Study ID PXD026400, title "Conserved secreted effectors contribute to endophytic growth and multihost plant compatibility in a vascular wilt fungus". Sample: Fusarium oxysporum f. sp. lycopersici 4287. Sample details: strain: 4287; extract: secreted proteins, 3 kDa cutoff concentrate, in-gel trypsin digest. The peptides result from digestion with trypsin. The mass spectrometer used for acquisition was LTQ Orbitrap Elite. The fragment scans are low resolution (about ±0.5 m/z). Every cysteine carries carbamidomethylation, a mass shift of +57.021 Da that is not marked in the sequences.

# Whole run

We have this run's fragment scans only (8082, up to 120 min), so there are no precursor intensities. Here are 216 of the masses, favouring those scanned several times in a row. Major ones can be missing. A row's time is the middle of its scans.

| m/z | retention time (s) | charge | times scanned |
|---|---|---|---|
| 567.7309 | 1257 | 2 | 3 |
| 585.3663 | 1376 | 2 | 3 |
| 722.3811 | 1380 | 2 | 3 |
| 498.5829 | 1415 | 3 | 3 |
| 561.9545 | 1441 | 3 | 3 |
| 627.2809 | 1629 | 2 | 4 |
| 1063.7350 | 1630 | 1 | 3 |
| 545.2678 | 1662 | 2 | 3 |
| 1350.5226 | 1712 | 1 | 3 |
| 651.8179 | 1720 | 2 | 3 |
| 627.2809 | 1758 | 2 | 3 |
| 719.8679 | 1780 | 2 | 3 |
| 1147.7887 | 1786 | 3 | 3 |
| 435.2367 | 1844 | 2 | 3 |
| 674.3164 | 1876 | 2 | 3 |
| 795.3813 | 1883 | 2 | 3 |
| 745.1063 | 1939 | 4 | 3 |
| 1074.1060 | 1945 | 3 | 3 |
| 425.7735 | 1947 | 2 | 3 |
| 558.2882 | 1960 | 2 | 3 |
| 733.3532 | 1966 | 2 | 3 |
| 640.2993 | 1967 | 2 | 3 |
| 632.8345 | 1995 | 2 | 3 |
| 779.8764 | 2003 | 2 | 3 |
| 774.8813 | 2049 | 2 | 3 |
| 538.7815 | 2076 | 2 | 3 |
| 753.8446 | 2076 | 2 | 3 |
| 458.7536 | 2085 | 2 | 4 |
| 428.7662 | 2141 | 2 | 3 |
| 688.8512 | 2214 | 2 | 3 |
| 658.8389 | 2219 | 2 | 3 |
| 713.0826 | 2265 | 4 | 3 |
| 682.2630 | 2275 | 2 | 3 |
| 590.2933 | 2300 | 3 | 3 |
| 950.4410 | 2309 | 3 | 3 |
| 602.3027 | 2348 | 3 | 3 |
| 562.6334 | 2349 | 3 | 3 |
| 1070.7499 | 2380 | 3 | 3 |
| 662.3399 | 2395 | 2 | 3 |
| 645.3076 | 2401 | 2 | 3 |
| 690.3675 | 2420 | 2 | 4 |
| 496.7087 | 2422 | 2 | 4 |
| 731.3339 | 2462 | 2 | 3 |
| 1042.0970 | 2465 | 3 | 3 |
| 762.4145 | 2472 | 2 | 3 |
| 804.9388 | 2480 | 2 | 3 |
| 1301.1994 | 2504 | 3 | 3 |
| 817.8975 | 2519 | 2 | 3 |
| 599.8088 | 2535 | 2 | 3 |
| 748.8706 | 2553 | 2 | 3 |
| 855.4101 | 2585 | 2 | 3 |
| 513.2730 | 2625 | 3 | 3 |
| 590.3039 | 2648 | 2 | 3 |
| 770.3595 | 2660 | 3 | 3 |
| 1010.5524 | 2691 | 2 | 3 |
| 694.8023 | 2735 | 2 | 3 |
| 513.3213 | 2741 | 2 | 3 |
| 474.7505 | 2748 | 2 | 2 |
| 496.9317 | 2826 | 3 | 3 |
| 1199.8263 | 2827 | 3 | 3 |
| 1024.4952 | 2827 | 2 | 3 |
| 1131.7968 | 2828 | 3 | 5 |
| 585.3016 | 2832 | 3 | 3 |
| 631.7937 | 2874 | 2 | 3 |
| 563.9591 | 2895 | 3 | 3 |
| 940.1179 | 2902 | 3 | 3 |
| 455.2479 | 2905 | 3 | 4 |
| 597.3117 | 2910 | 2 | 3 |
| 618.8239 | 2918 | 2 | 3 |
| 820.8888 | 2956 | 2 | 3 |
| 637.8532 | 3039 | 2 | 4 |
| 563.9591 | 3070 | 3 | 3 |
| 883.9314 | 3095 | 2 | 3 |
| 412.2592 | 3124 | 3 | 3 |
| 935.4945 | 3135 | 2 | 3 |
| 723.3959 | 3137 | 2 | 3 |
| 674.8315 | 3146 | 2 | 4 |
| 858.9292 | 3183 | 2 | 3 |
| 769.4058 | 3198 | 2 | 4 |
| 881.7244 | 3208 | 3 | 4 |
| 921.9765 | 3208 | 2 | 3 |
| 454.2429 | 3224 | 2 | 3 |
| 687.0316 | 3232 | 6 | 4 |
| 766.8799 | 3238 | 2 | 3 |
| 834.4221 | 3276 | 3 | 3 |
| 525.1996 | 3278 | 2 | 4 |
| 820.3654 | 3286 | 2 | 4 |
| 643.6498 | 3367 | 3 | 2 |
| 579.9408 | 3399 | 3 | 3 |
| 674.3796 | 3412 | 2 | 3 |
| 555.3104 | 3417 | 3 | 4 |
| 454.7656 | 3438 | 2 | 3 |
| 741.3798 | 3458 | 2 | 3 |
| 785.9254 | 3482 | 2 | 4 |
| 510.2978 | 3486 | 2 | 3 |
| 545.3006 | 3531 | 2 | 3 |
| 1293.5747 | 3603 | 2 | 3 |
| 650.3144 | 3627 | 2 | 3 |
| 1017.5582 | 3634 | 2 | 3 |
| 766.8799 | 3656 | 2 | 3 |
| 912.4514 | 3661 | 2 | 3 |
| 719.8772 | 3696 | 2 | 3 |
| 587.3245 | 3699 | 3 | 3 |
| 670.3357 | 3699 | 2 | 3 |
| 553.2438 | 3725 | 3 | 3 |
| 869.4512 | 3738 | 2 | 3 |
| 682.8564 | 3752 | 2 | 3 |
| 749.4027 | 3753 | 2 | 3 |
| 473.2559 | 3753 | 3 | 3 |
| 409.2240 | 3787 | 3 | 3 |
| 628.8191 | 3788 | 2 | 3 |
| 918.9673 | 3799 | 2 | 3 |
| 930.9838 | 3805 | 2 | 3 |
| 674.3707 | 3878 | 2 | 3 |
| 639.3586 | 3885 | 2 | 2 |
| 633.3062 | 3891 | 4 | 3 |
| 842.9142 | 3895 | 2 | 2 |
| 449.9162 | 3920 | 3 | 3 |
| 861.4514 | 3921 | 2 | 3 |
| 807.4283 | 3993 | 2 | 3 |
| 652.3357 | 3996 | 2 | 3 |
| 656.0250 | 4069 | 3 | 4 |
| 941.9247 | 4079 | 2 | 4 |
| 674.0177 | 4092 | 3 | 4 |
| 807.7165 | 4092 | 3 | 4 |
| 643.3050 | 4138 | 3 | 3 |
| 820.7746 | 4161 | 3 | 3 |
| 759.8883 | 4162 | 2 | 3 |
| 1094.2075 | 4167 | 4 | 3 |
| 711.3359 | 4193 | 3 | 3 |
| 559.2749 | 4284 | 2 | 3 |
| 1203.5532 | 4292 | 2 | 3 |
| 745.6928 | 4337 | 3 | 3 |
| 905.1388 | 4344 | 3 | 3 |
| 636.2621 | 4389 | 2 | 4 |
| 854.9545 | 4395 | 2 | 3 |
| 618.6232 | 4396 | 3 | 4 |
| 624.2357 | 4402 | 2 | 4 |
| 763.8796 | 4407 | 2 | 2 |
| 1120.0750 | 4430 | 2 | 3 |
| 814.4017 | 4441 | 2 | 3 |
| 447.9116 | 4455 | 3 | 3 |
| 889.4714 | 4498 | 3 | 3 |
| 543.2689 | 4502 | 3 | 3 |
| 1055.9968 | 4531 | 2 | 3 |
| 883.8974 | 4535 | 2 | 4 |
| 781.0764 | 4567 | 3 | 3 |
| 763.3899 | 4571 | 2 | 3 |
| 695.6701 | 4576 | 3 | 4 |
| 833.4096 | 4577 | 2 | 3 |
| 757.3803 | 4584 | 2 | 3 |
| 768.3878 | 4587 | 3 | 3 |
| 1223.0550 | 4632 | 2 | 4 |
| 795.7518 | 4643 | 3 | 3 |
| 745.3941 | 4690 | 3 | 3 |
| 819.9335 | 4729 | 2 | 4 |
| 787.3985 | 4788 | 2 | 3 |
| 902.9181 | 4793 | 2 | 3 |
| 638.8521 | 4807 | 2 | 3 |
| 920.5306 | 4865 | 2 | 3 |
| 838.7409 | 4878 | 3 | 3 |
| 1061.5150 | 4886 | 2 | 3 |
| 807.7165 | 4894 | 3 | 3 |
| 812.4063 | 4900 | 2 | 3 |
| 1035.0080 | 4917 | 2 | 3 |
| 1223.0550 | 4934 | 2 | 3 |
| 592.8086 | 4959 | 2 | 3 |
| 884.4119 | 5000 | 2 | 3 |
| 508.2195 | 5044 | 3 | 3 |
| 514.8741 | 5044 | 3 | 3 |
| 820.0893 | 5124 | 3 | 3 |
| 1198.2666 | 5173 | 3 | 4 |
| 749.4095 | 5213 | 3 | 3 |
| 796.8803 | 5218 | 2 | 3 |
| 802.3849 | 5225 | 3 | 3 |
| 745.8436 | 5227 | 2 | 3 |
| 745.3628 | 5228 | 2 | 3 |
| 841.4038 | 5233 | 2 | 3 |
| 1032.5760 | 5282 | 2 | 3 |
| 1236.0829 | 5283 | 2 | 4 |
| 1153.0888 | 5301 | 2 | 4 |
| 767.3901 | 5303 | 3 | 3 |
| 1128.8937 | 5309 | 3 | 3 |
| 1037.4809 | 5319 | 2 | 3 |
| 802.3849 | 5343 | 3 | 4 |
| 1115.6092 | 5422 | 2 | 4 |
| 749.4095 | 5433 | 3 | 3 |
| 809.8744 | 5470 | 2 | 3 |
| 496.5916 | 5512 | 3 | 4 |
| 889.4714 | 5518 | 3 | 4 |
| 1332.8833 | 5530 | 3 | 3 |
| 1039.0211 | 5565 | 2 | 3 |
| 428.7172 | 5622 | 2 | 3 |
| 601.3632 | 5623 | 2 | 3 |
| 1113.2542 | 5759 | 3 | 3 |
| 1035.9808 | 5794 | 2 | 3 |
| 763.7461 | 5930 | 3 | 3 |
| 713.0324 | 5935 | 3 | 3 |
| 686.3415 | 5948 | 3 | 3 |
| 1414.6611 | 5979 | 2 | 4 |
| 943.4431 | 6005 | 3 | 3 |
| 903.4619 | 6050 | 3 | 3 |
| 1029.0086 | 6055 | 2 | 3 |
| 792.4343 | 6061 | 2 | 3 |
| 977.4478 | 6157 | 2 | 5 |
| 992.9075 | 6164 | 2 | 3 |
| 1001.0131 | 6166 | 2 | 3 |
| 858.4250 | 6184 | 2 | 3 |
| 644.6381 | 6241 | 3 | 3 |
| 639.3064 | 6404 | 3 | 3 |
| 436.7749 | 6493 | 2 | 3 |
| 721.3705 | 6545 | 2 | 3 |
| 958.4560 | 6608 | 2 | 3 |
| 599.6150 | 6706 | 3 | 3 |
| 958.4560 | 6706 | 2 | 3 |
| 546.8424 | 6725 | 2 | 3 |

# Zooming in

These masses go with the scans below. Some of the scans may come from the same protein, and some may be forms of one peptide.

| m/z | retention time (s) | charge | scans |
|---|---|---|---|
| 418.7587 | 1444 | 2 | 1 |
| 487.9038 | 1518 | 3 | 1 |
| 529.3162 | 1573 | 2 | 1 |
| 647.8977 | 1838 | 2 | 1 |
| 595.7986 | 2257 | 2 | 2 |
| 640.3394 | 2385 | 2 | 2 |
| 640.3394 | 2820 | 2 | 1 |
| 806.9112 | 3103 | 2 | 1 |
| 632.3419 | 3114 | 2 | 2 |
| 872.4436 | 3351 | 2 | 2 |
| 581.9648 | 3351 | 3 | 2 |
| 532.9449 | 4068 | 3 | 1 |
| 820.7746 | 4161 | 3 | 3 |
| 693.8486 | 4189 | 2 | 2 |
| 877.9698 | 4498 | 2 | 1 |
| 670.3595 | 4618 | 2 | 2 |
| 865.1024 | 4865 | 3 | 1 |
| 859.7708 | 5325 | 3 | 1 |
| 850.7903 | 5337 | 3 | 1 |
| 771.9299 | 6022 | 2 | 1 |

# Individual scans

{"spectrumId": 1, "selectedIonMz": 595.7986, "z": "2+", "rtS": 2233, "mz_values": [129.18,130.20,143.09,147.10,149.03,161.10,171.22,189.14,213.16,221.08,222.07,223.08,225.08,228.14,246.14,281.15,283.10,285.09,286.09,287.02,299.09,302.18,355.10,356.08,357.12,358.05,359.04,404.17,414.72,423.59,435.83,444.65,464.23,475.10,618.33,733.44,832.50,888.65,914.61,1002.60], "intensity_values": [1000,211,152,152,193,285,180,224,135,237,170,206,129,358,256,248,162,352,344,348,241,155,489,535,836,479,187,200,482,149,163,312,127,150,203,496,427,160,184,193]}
Peptide: TSGLVDVDDAAK
P(correct): 99%
Annotated peaks: y1-18 = 129.18 | y7 = 733.44 | y8 = 832.50 | b3-18 = 228.14 | a2 = 161.10 | b3 = 246.14 | b2 = 189.14 | y6 = 618.33 | y4 = 404.17 | y10 = 1002.60 | b2-18 = 171.22 | y1 = 147.10

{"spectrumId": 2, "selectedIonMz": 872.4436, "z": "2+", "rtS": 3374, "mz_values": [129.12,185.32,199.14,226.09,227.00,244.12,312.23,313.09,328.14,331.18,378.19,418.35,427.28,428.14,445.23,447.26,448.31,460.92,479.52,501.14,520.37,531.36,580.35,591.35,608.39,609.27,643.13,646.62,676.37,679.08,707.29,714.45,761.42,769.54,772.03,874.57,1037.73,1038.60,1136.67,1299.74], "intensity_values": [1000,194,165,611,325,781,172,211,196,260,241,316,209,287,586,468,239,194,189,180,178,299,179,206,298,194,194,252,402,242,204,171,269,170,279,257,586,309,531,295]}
Peptide: SNKDYVYLTEISSPK
P(correct): 99%
Annotated peaks: y1-18 = 129.12 | y2 = 244.12 | b4 = 445.23 | y9 = 1037.73 | y10 = 1136.67 | y4 = 418.35 | y9 M+1 = 1038.60 | y5 = 531.36 | b5 = 608.39 | y11 = 1299.74 | b4-17 = 428.14 | y13(2+) = 772.03 | y7 = 761.42 | y3 = 331.18 | y8 = 874.57 | b4-18 = 427.28 | b5-17 = 591.35 | b6 = 707.29 | a5 = 580.35 | b3-18 = 312.23

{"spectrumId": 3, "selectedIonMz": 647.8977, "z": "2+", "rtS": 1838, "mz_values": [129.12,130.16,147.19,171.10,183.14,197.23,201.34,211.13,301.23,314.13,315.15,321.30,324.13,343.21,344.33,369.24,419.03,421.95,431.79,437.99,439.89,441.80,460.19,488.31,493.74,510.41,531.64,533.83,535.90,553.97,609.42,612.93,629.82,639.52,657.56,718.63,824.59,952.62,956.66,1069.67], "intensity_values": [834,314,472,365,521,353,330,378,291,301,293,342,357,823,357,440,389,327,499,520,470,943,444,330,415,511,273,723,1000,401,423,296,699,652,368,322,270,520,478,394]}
Peptide: KPLVAEWKPVK
P(correct): 99%
Annotated peaks: y1-18 = 129.12 | y3 = 343.21 | b8 = 952.62 | y8 = 956.66 | y1 = 147.19 | y9 = 1069.67 | y5 = 657.56 | b3-18 = 321.30 | b7 = 824.59

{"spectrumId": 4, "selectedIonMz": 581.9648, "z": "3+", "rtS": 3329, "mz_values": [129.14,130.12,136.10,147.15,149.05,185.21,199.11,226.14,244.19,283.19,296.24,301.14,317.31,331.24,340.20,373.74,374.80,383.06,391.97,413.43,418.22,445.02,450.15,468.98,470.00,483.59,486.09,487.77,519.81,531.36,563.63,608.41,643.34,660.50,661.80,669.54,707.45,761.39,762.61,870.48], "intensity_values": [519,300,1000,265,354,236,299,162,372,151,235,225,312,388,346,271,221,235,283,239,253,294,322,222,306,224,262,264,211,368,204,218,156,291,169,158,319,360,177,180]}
The same neutral mass as scan 2, at another charge. Shared peaks include scan 2's b5, y2, y3, y4, y5 and y7.
Peptide: SNKDYVYLTEISSPK
P(correct): 99%
Annotated peaks: immonium Y = 136.10 | y1-18 = 129.14 | y3 = 331.24 | y2 = 244.19 | y5 = 531.36 | y7 = 761.39 | b12(2+) or b6 = 707.45 | y6 = 660.50 | y1 = 147.15 | y4 = 418.22 | b5 = 608.41 | b7 = 870.48 | y2-18 = 226.14 | y6-17 = 643.34

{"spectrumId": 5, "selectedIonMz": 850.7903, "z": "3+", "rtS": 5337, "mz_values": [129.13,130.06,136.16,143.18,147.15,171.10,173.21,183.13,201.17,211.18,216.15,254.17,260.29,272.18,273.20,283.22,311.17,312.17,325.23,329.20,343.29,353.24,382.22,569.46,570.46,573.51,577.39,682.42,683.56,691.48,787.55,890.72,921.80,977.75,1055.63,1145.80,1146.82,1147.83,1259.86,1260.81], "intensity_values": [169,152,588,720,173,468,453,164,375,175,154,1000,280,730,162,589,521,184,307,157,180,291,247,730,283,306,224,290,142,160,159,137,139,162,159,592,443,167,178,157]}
Peptide: GITVADYNTENLNPASAHLPLVIK
P(correct): 90%
Annotated peaks: b3-18 = 254.17 | b3 = 272.18 | y5 = 569.46 | a2 = 143.18 | y11 = 1145.80 | immonium Y = 136.16 | b2 = 171.10 | y11 M+1 = 1146.82 | b4-18 = 353.24 | y6 = 682.42 | y5 M+1 = 570.46 | y2 = 260.29 | a4 = 343.29 | y12 = 1259.86 | y1 = 147.15 | y1-18 = 129.13 | y9 = 977.75 | b15(2+) = 787.55 | y12 M+1 = 1260.81 | y6 M+1 = 683.56 | y8 = 890.72

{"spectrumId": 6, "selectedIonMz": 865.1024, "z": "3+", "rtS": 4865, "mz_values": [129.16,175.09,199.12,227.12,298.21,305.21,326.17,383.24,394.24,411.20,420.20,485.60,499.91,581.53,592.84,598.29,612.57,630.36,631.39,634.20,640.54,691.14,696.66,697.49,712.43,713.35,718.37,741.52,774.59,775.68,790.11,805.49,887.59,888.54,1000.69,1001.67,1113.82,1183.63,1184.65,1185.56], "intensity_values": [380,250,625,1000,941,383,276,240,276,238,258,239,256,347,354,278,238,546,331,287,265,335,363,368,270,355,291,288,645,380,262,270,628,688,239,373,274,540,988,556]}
Peptide: HGGLTM[Oxidation]VGNDANPEAIIIGSPLDGTK
P(correct): 90%
Annotated peaks: y12 = 1184.65 | y8 = 774.59 | y9 = 887.59 | y12 M+1 = 1185.56 | y6 = 630.36 | b12 = 1183.63 | y3 = 305.21 | y1-18 = 129.16 | y8 M+1 = 775.68 | y11 = 1113.82 | b7 = 712.43 | y4 = 420.20 | b10(2+) = 499.91 | y10 = 1000.69

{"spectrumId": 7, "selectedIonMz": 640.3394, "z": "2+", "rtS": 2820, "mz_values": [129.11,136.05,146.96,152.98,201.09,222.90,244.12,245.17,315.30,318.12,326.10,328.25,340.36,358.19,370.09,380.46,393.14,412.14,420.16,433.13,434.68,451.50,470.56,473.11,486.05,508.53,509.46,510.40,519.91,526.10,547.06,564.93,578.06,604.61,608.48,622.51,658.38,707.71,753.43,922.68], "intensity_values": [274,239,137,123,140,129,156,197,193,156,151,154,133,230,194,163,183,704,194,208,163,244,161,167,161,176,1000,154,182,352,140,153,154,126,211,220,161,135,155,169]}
Peptide: M[Oxidation]PLDGQLPPPAK
P(correct): 99%
Annotated peaks: y5 = 509.46 | y4 = 412.14 | y1-18 = 129.11 | b3 = 358.19 | y6 = 622.51 | b2 = 245.17 | y3 = 315.30 | y9 = 922.68 | b4 = 473.11 | b6 = 658.38 | b7-18 = 753.43 | y5 M+1 = 510.40 | y1 = 146.96 | b3-18 = 340.36

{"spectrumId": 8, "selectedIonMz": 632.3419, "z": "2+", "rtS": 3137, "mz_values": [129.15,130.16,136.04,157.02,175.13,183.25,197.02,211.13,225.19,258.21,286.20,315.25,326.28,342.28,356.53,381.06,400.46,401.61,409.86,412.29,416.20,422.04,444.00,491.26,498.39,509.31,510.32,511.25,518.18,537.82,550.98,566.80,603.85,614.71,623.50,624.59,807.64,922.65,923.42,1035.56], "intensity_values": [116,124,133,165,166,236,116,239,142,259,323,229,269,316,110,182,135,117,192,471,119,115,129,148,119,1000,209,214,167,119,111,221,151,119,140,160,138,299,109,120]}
Compared with scan 7, the neutral mass is about 15.99 Da lighter. Shared peaks include scan 7's y3, y4, y5 and y9. Shifted by that mass: scan 7's b3 to 342.28.
Peptide: MPLDGQLPPPAK
P(correct): 99%
Annotated peaks: y5 = 509.31 | y4 = 412.29 | b3 = 342.28 | y9 = 922.65 | b2-18 = 211.13 | y3 = 315.25 | y11(2+) = 566.80 | y5 M+1 = 510.32 | y5-18 = 491.26 | precursor-18(2+) = 623.50 | y8 = 807.64 | y1-17 = 130.16 | y10 = 1035.56 | y1-18 = 129.15

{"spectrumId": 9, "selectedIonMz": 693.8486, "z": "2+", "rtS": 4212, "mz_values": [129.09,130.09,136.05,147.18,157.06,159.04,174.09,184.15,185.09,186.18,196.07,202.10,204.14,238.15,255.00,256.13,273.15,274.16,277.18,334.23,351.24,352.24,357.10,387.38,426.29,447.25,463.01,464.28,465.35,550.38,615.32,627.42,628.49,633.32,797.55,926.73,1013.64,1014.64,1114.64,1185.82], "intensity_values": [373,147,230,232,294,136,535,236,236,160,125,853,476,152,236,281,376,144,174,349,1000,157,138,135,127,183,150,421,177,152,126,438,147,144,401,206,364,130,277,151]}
Peptide: NSATSEGLYIFGK
P(correct): 99%
Annotated peaks: y3 = 351.24 | b2 = 202.10 | a2 = 174.09 | y2 = 204.14 | y5 = 627.42 | y4 = 464.28 | y7 = 797.55 | b3 = 273.15 | y1-18 = 129.09 | y9 = 1013.64 | y3-17 = 334.23 | b3-17 = 256.13 | y10 = 1114.64 | b2-17 = 185.09 | b2-18 = 184.15 | y1 = 147.18 | immonium Y = 136.05 | y8 = 926.73 | y4-17 = 447.25 | y4 M+1 = 465.35 | y3 M+1 = 352.24 | y11 = 1185.82 | y5 M+1 = 628.49 | b4-17 = 357.10 | y9 M+1 = 1014.64

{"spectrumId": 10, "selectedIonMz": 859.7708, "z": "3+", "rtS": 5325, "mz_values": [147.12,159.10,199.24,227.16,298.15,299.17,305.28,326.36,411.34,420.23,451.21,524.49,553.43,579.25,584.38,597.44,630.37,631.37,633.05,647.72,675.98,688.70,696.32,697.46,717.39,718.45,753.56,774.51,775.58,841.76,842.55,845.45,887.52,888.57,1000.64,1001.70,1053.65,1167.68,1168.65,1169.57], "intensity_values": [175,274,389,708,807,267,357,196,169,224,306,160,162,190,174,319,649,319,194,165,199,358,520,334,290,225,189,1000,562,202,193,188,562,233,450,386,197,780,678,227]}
Compared with scan 6, this peptide measures about 15.99 Da lighter. Shared peaks include scan 6's y3, y4, y6, y8, y9 and y10. Moved by the same mass: that scan's b7 to 696.32.
Peptide: HGGLTMVGNDANPEAIIIGSPLDGTK
P(correct): 99%
Annotated peaks: y8 = 774.51 | b12 or y12-17 = 1167.68 | y6 = 630.37 | y9 = 887.52 | y8 M+1 = 775.58 | b7 = 696.32 | y10 = 1000.64 | y3 = 305.28 | b6 = 597.44 | y6 M+1 = 631.37 | y7 = 717.39 | y9 M+1 = 888.57 | y4 = 420.23 | b11 = 1053.65 | b13(2+) = 633.05 | b6-18 = 579.25 | b8 = 753.56 | y1 = 147.12 | b12(2+) = 584.38

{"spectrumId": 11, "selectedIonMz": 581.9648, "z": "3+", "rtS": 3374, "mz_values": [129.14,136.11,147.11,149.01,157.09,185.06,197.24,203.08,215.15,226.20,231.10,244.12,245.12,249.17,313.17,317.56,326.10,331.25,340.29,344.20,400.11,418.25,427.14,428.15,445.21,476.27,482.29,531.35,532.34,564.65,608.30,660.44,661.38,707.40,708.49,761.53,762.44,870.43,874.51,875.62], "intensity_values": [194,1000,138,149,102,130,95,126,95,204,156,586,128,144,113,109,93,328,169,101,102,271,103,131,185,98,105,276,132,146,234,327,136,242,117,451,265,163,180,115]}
Same precursor as scan 4. Recurring here: scan 4's b7, y1, y2, y3, y4, y5, y6 and y7.
Peptide: SNKDYVYLTEISSPK
P(correct): 99%
Annotated peaks: immonium Y = 136.11 | y2 = 244.12 | y7 = 761.53 | y3 = 331.25 | y6 = 660.44 | y5 = 531.35 | y4 = 418.25 | y7 M+1 = 762.44 | b6 or b12(2+) = 707.40 | b5 = 608.30 | y2-18 = 226.20 | y1-18 = 129.14 | b4 = 445.21 | y8 = 874.51 | b7 = 870.43 | y1 = 147.11 | y6 M+1 = 661.38 | y5 M+1 = 532.34 | b2-17 = 185.06 | y8 M+1 = 875.62 | b3-17 or y3-18 = 313.17

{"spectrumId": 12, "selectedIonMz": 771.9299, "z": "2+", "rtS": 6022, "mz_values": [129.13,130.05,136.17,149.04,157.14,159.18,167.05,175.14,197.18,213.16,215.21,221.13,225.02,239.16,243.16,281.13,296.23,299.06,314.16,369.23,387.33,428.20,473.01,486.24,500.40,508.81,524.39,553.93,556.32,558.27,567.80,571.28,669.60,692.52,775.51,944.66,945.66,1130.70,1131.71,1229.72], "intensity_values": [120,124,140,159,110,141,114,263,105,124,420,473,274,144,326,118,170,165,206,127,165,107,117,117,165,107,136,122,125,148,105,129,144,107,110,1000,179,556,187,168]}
Peptide: EIAVGEPFEAIIVR
P(correct): 99%
Annotated peaks: y8 = 944.66 | y10 = 1130.70 | a2 = 215.21 | b2 = 243.16 | y1 = 175.14 | b3 = 314.16 | y10 M+1 = 1131.71 | y8 M+1 = 945.66 | b3-18 = 296.23 | y11 = 1229.72 | y3 = 387.33 | y4 = 500.40 | y5 or a6 = 571.28 | y3-18 = 369.23 | y8(2+) = 473.01 | y1-18 = 157.14

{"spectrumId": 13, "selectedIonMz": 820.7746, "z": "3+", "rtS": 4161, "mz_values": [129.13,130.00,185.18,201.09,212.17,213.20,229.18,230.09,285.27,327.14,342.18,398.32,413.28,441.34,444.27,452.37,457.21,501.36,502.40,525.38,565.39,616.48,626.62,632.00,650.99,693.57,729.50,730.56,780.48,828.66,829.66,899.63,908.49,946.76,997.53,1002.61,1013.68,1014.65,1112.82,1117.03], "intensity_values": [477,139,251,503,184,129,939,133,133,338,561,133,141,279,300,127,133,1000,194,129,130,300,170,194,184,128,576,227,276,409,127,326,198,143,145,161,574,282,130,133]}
Peptide: VELVKPNQGGPNDVNAVLDGPSLK
P(correct): 99%
Annotated peaks: y5 = 501.36 | b2 = 229.18 | y7 = 729.50 | y10 = 1013.68 | b3 = 342.18 | a2 = 201.09 | y1-18 = 129.13 | y8 = 828.66 | y9 = 899.63 | y6 = 616.48 | y4 = 444.27 | y10 M+1 = 1014.65 | b4 = 441.34 | b7 = 780.48 | y7 M+1 = 730.56 | b8 = 908.49 | y5 M+1 = 502.40 | y19(2+) = 946.76 | a4 = 413.28 | y22(2+) = 1117.03 | b5(2+) = 285.27 | y11 = 1112.82 | y8 M+1 = 829.66

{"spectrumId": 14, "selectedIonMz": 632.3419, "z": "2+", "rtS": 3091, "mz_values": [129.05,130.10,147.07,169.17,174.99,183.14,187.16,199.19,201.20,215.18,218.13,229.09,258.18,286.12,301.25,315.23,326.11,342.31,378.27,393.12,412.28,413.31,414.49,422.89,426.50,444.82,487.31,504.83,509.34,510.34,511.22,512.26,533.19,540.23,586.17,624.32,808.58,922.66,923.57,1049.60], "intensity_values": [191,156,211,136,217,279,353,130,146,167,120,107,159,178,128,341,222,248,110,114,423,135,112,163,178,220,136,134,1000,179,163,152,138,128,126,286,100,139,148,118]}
The same precursor as scan 8. Recurring here: scan 8's b3, y3, y4, y5 and y9.
Peptide: MPLDGQLPPPAK
P(correct): 99%
Annotated peaks: y5 = 509.34 | y4 = 412.28 | y3 = 315.23 | b6-18 = 624.32 | b3 = 342.31 | y1 = 147.07 | y1-18 = 129.05 | y5 M+1 = 510.34 | a2 or y2-17 = 201.20 | y9 = 922.66 | y4 M+1 = 413.31 | y2 = 218.13 | b2 = 229.09

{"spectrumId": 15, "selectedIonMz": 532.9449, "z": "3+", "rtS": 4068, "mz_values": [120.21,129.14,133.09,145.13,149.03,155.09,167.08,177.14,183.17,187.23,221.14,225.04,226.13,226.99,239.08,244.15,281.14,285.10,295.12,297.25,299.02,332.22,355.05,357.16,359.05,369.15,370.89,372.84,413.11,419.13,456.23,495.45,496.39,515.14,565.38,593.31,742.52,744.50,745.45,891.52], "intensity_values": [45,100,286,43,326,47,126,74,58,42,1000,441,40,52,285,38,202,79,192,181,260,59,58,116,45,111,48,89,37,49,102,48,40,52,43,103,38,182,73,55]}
Peptide: IPGMAVHFPLSDANK
P(correct): 90%
Annotated peaks: y7 = 744.50 | y3(2+) = 167.08 | y1-18 = 129.14 | y7(2+) = 372.84 | y7 M+1 = 745.45 | y3 = 332.22 | a2 = 183.17 | y8 = 891.52 | y9(2+) = 515.14 | y14(3+) = 495.45 | immonium F = 120.21 | y2-17 = 244.15 | y14(2+) = 742.52

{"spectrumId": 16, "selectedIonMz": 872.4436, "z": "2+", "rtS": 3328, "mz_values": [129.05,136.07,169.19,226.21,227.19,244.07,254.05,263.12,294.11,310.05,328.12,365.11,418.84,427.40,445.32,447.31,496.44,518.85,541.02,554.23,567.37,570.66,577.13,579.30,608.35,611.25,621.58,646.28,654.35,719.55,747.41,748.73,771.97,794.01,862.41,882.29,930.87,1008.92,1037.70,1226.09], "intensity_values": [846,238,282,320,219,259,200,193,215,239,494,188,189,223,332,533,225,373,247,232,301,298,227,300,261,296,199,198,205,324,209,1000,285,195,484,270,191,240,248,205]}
Same precursor as scan 2. Shared peaks include scan 2's b4, b5, y2, y9 and y13(2+).
Peptide: SNKDYVYLTEISSPK
P(correct): 90%
Annotated peaks: y1-18 = 129.05 | b4 = 445.32 | y2-18 = 226.21 | y13(2+) = 771.97 | b5 = 608.35 | y2 = 244.07 | y9 = 1037.70 | immonium Y = 136.07 | b4-18 = 427.40

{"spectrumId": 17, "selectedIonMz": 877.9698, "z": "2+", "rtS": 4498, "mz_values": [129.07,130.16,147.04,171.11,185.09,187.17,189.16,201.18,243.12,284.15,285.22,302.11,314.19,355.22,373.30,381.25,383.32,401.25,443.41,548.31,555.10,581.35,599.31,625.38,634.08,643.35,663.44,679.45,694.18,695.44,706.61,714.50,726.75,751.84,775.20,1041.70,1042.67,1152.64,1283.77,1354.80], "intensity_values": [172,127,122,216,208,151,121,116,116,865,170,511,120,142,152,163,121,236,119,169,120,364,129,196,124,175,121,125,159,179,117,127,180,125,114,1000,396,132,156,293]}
Peptide: STLVANQPYSLSLYAK
P(correct): 99%
Annotated peaks: y9 = 1041.70 | b3-18 = 284.15 | b3 = 302.11 | y9 M+1 = 1042.67 | y5 = 581.35 | y12 = 1354.80 | b4 = 401.25 | b2-18 = 171.11 | y1-18 = 129.07 | y3 = 381.25 | y11 = 1283.77 | a4 = 373.30 | y10-17 = 1152.64 | b7 = 714.50 | y1 = 147.04 | b4-18 = 383.32 | b2 = 189.16 | y2-17 = 201.18 | y14-18(2+) = 775.20

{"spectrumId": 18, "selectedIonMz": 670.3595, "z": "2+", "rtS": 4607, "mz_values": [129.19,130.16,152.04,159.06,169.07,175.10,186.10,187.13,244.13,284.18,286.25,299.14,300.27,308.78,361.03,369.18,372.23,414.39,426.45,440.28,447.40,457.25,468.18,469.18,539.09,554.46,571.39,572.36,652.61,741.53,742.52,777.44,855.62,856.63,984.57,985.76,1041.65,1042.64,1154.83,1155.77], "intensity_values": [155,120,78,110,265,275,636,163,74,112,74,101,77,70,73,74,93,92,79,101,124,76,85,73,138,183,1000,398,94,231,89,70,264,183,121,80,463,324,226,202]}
Peptide: GQLGENAVPWLR
P(correct): 99%
Annotated peaks: y4 = 571.39 | b2 = 186.10 | y9 = 1041.65 | y4 M+1 = 572.36 | y9 M+1 = 1042.64 | y1 = 175.10 | b2-17 = 169.07 | y7 = 855.62 | y6 = 741.53 | y10 = 1154.83 | y10 M+1 = 1155.77 | y7 M+1 = 856.63 | y4-17 = 554.46 | y8 = 984.57 | immonium W = 159.06 | b3 = 299.14 | y6 M+1 = 742.52 | b5-17 = 468.18 | y8 M+1 = 985.76

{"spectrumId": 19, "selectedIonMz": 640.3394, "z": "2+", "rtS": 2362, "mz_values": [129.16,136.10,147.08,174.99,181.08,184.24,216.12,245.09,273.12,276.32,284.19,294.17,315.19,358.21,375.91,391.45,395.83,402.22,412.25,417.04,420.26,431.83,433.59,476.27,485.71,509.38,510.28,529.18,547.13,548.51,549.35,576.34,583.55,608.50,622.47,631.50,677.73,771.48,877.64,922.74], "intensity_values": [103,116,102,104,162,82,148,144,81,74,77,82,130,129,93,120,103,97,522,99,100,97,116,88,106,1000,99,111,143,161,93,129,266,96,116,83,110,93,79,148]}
Same precursor as scan 7, but 8 min earlier. Recurring here: that scan's b2, b3, y1, y3, y4, y5 and y6.
Peptide: M[Oxidation]PLDGQLPPPAK
P(correct): 99%
Annotated peaks: y5 = 509.38 | y4 = 412.25 | b2 = 245.09 | y3 = 315.19 | b3 = 358.21 | y6 = 622.47 | y1-18 = 129.16 | y1 = 147.08 | y5 M+1 = 510.28 | y7(2+) = 375.91 | b7 = 771.48 | precursor-18(2+) = 631.50

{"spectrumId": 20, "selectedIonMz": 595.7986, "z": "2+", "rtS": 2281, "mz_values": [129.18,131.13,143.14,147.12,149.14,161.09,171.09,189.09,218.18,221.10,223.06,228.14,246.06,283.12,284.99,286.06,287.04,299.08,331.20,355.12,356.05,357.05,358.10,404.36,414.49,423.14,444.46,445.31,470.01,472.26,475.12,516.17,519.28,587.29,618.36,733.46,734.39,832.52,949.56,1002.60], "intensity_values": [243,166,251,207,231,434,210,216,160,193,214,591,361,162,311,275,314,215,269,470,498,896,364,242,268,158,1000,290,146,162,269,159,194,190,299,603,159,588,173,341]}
The same precursor as scan 1. Recurring here: scan 1's b2, b3, y1, y4, y6, y7, y8 and y10.
Peptide: TSGLVDVDDAAK
P(correct): 99%
Annotated peaks: y7 = 733.46 | b3-18 = 228.14 | y8 = 832.52 | a2 = 161.09 | b3 = 246.06 | y10 = 1002.60 | y6 = 618.36 | a4 = 331.20 | y1-18 = 129.18 | y4 = 404.36 | b2 = 189.09 | b2-18 = 171.09 | y1 = 147.12 | y5 = 519.28 | a3 or y2 = 218.18 | y7 M+1 = 734.39

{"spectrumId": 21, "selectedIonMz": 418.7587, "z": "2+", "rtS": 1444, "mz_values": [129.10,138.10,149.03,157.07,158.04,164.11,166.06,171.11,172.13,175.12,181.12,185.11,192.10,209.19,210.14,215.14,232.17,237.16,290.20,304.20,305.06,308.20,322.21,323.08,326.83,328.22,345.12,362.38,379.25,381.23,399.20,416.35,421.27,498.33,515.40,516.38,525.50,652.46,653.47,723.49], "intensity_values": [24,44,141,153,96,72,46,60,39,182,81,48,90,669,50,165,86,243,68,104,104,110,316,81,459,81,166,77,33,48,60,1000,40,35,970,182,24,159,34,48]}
Peptide: LAHVAIGR
P(correct): 99%
Annotated peaks: y4 = 416.35 | y5 = 515.40 | y6(2+) = 326.83 | b3 = 322.21 | y5 M+1 = 516.38 | y1 = 175.12 | y3 = 345.12 | y2-17 = 215.14 | y6 = 652.46 | a2 or y1-18 = 157.07 | b3-18 = 304.20 | y2 = 232.17 | y3-17 = 328.22 | y7(2+) = 362.38 | y4-17 = 399.20 | y7 = 723.49 | b2 = 185.11 | b4 = 421.27 | y5-17 = 498.33 | y6 M+1 = 653.47

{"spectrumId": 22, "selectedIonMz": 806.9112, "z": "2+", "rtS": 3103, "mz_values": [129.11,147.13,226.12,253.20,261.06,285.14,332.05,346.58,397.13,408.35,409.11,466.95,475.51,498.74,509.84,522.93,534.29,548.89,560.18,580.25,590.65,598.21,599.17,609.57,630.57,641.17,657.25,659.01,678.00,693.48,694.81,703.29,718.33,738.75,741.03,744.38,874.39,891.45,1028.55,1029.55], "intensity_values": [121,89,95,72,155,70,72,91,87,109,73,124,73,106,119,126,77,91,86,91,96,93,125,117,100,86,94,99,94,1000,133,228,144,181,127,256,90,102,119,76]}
Compared with scan 15, the neutral mass is about 15.99 Da heavier. Recurring here: scan 15's y3, y7 and y8.
Peptide: IPGM[Oxidation]AVHFPLSDANK
P(correct): 90%
Next best: IP[Oxidation]GMAVHFPLSDANK, probability 5%
Same sequence; the site is what is uncertain.
Annotated peaks (best match): y7 = 744.38 | y2 = 261.06 | y1-18 = 129.11 | y9 = 1028.55 | y8 = 891.45 | y8-17 = 874.39 | y1 = 147.13 | b4-18 = 397.13 | y5 = 534.29 | y9 M+1 = 1029.55 | y3 = 332.05

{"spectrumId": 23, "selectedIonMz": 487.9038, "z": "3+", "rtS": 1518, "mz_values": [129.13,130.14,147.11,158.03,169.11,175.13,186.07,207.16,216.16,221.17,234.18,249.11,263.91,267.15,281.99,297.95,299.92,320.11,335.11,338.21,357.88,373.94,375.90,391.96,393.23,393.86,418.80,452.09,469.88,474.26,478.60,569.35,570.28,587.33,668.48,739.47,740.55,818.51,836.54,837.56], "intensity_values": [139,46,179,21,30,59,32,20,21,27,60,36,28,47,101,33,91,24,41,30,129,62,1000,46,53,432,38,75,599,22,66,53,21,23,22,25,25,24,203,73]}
Peptide: SSNAEHPAVSFTSK
P(correct): 99%
Annotated peaks: y8 = 836.54 | y1 = 147.11 | y1-18 = 129.13 | y8 M+1 = 837.56 | y2 = 234.18 | b2 = 175.13 | y5 = 569.35 | y8(2+) = 418.80 | y7 = 739.47 | y8-18 = 818.51 | y11(2+) = 587.33 | y6 = 668.48 | y2-18 = 216.16 | y5 M+1 = 570.28

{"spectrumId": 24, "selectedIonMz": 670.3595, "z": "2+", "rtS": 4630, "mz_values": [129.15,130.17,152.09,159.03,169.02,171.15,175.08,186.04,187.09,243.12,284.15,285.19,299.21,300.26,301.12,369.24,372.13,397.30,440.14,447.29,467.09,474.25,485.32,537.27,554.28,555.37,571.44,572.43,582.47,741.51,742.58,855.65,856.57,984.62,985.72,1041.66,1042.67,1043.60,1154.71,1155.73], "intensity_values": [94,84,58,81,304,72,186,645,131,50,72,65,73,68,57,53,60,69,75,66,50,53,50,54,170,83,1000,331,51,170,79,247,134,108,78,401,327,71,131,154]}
Same precursor as scan 18 and at about the same time. The peaks in common include that scan's b3, y1, y4, y6, y7, y8, y9 and y10.
Peptide: GQLGENAVPWLR
P(correct): 99%
Annotated peaks: y4 = 571.44 | b2 = 186.04 | y9 = 1041.66 | y4 M+1 = 572.43 | y9 M+1 = 1042.67 | b2-17 = 169.02 | y7 = 855.65 | y1 = 175.08 | y4-17 = 554.28 | y6 = 741.51 | y7 M+1 = 856.57 | y10 = 1154.71 | y8 = 984.62 | y4-17 M+1 = 555.37 | immonium W = 159.03 | y6 M+1 = 742.58 | y8 M+1 = 985.72 | b3 = 299.21 | y3 = 474.25 | b6-17 = 582.47 | b5 = 485.32

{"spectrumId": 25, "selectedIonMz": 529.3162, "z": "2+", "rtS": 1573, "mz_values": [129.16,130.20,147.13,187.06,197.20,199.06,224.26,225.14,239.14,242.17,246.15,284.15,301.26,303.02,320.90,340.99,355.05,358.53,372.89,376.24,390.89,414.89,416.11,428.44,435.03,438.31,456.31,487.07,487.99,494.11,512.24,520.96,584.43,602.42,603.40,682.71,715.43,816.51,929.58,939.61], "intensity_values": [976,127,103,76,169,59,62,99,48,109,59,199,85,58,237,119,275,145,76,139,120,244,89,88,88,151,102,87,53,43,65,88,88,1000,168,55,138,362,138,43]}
Peptide: KLTIPEGATK
P(correct): 99%
Annotated peaks: y6 = 602.42 | y1-18 = 129.16 | y8 = 816.51 | y6 M+1 = 603.40 | b4-18 = 438.31 | y7(2+) = 358.53 | y4 = 376.24 | y7 = 715.43 | y9 = 929.58 | b2 = 242.17 | y1 = 147.13 | b4 = 456.31 | b2-17 = 225.14 | a4 = 428.44 | y3-18 = 301.26 | b2-18 = 224.26

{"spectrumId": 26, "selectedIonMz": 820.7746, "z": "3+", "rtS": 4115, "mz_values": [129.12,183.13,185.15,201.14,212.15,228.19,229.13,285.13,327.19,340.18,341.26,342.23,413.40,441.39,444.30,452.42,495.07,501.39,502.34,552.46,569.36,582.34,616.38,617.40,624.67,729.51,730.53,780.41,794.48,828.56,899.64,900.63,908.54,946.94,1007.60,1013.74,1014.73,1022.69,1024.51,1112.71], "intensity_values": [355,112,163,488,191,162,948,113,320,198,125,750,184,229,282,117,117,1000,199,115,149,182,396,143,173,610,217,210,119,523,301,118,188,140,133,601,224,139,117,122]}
The same precursor as scan 13. Shared peaks include scan 13's y5, y6, y7, y8, y9, y10, y11 and y19(2+).
Peptide: VELVKPNQGGPNDVNAVLDGPSLK
P(correct): 99%
Annotated peaks: y5 = 501.39 | b2 = 229.13 | b3 = 342.23 | y7 = 729.51 | y10 = 1013.74 | y8 = 828.56 | a2 = 201.14 | y6 = 616.38 | y1-18 = 129.12 | y9 = 899.64 | y4 = 444.30 | b4 = 441.39 | y10 M+1 = 1014.73 | y7 M+1 = 730.53 | b7 = 780.41 | y5 M+1 = 502.34 | b8 = 908.54 | b5 = 569.36 | y19(2+) = 946.94 | b10 = 1022.69 | y11 = 1112.71 | y9 M+1 = 900.63 | b5-17 = 552.46 | b5(2+) = 285.13

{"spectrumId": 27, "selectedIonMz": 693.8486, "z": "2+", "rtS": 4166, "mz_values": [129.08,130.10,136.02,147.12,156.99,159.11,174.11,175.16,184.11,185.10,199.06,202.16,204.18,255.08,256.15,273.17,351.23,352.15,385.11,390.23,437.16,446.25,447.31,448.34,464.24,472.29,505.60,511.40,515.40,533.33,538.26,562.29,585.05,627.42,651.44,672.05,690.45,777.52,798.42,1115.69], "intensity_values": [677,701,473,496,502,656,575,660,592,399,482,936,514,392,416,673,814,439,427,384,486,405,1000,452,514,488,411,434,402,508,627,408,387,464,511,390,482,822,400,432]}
The same precursor as scan 9. The peaks in common include that scan's b2, b3, y1, y2, y3, y4 and y5.
Peptide: NSATSEGLYIFGK
P(correct): 99%
Annotated peaks: b2 = 202.16 | y3 = 351.23 | b3 = 273.17 | b2-18 = 184.11 | a2 = 174.11 | y2 = 204.18 | y4 = 464.24 | y1 = 147.12 | immonium Y = 136.02 | y5 = 627.42 | b3-17 = 256.15

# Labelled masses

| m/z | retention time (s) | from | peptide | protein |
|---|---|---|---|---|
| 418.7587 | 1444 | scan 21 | LAHVAIGR | Malate dehydrogenase (A0A0J9UNL5) |
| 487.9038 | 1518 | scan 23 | SSNAEHPAVSFTSK | Endonuclease/exonuclease/phosphatase domain-containing protein (A0A0J9UWP0) |
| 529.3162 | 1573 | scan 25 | KLTIPEGATK | Secreted protein NIS1 (A0A0J9WQ45) |
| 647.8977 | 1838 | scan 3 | KPLVAEWKPVK | Endonuclease/exonuclease/phosphatase domain-containing protein (A0A0J9UWP0) |
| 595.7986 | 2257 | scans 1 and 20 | TSGLVDVDDAAK | Endonuclease/exonuclease/phosphatase domain-containing protein (A0A0J9UWP0) |
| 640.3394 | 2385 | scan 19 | M[Oxidation]PLDGQLPPPAK | Malate dehydrogenase (A0A0J9UNL5) |
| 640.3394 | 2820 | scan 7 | M[Oxidation]PLDGQLPPPAK | Malate dehydrogenase (A0A0J9UNL5) |
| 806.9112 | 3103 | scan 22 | IPGM[Oxidation]AVHFPLSDANK (site uncertain) | Malate dehydrogenase (A0A0J9UNL5) |
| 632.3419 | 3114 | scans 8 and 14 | MPLDGQLPPPAK | Malate dehydrogenase (A0A0J9UNL5) |
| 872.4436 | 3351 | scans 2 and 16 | SNKDYVYLTEISSPK | Endonuclease/exonuclease/phosphatase domain-containing protein (A0A0J9UWP0) |
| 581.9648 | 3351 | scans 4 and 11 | SNKDYVYLTEISSPK | Endonuclease/exonuclease/phosphatase domain-containing protein (A0A0J9UWP0) |
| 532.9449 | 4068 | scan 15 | IPGMAVHFPLSDANK | Malate dehydrogenase (A0A0J9UNL5) |
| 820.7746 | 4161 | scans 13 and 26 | VELVKPNQGGPNDVNAVLDGPSLK | Endonuclease/exonuclease/phosphatase domain-containing protein (A0A0J9UWP0) |
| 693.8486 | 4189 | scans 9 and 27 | NSATSEGLYIFGK | Endonuclease/exonuclease/phosphatase domain-containing protein (A0A0J9UWP0) |
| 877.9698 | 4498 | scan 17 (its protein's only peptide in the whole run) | STLVANQPYSLSLYAK | CBM-cenC domain-containing protein (A0A0J9VW04) (rests on one peptide) |
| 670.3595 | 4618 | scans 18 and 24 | GQLGENAVPWLR | Malate dehydrogenase (A0A0J9UNL5) |
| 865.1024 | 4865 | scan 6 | HGGLTM[Oxidation]VGNDANPEAIIIGSPLDGTK | Endonuclease/exonuclease/phosphatase domain-containing protein (A0A0J9UWP0) |
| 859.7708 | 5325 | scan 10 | HGGLTMVGNDANPEAIIIGSPLDGTK | Endonuclease/exonuclease/phosphatase domain-containing protein (A0A0J9UWP0) |
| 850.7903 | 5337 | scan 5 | GITVADYNTENLNPASAHLPLVIK | Endonuclease/exonuclease/phosphatase domain-containing protein (A0A0J9UWP0) |
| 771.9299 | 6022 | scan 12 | EIAVGEPFEAIIVR | Secreted protein NIS1 (A0A0J9WQ45) |

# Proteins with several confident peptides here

- Scans 1, 2, 3, 4, 5, 6, 9, 10, 11, 13, 16, 20, 23, 26 and 27: 8 peptides of Endonuclease/exonuclease/phosphatase domain-containing protein (FOXG_06166, A0A0J9UWP0). These scans cover residues 62-74, 97-111, 213-238, 276-289, 294-317, 398-421, 439-449 and 530-541 of its 602 residues.
- Scans 7, 8, 14, 15, 18, 19, 21, 22 and 24: 4 peptides of Malate dehydrogenase (FOXG_04260, A0A0J9UNL5). These scans cover residues 69-80, 84-91, 133-147 and 198-209 of its 264 residues.
- Scans 12 and 25: 2 peptides of Secreted protein NIS1 (FOXG_10488, A0A0J9WQ45). These scans cover residues 28-41 and 90-99 of its 141 residues.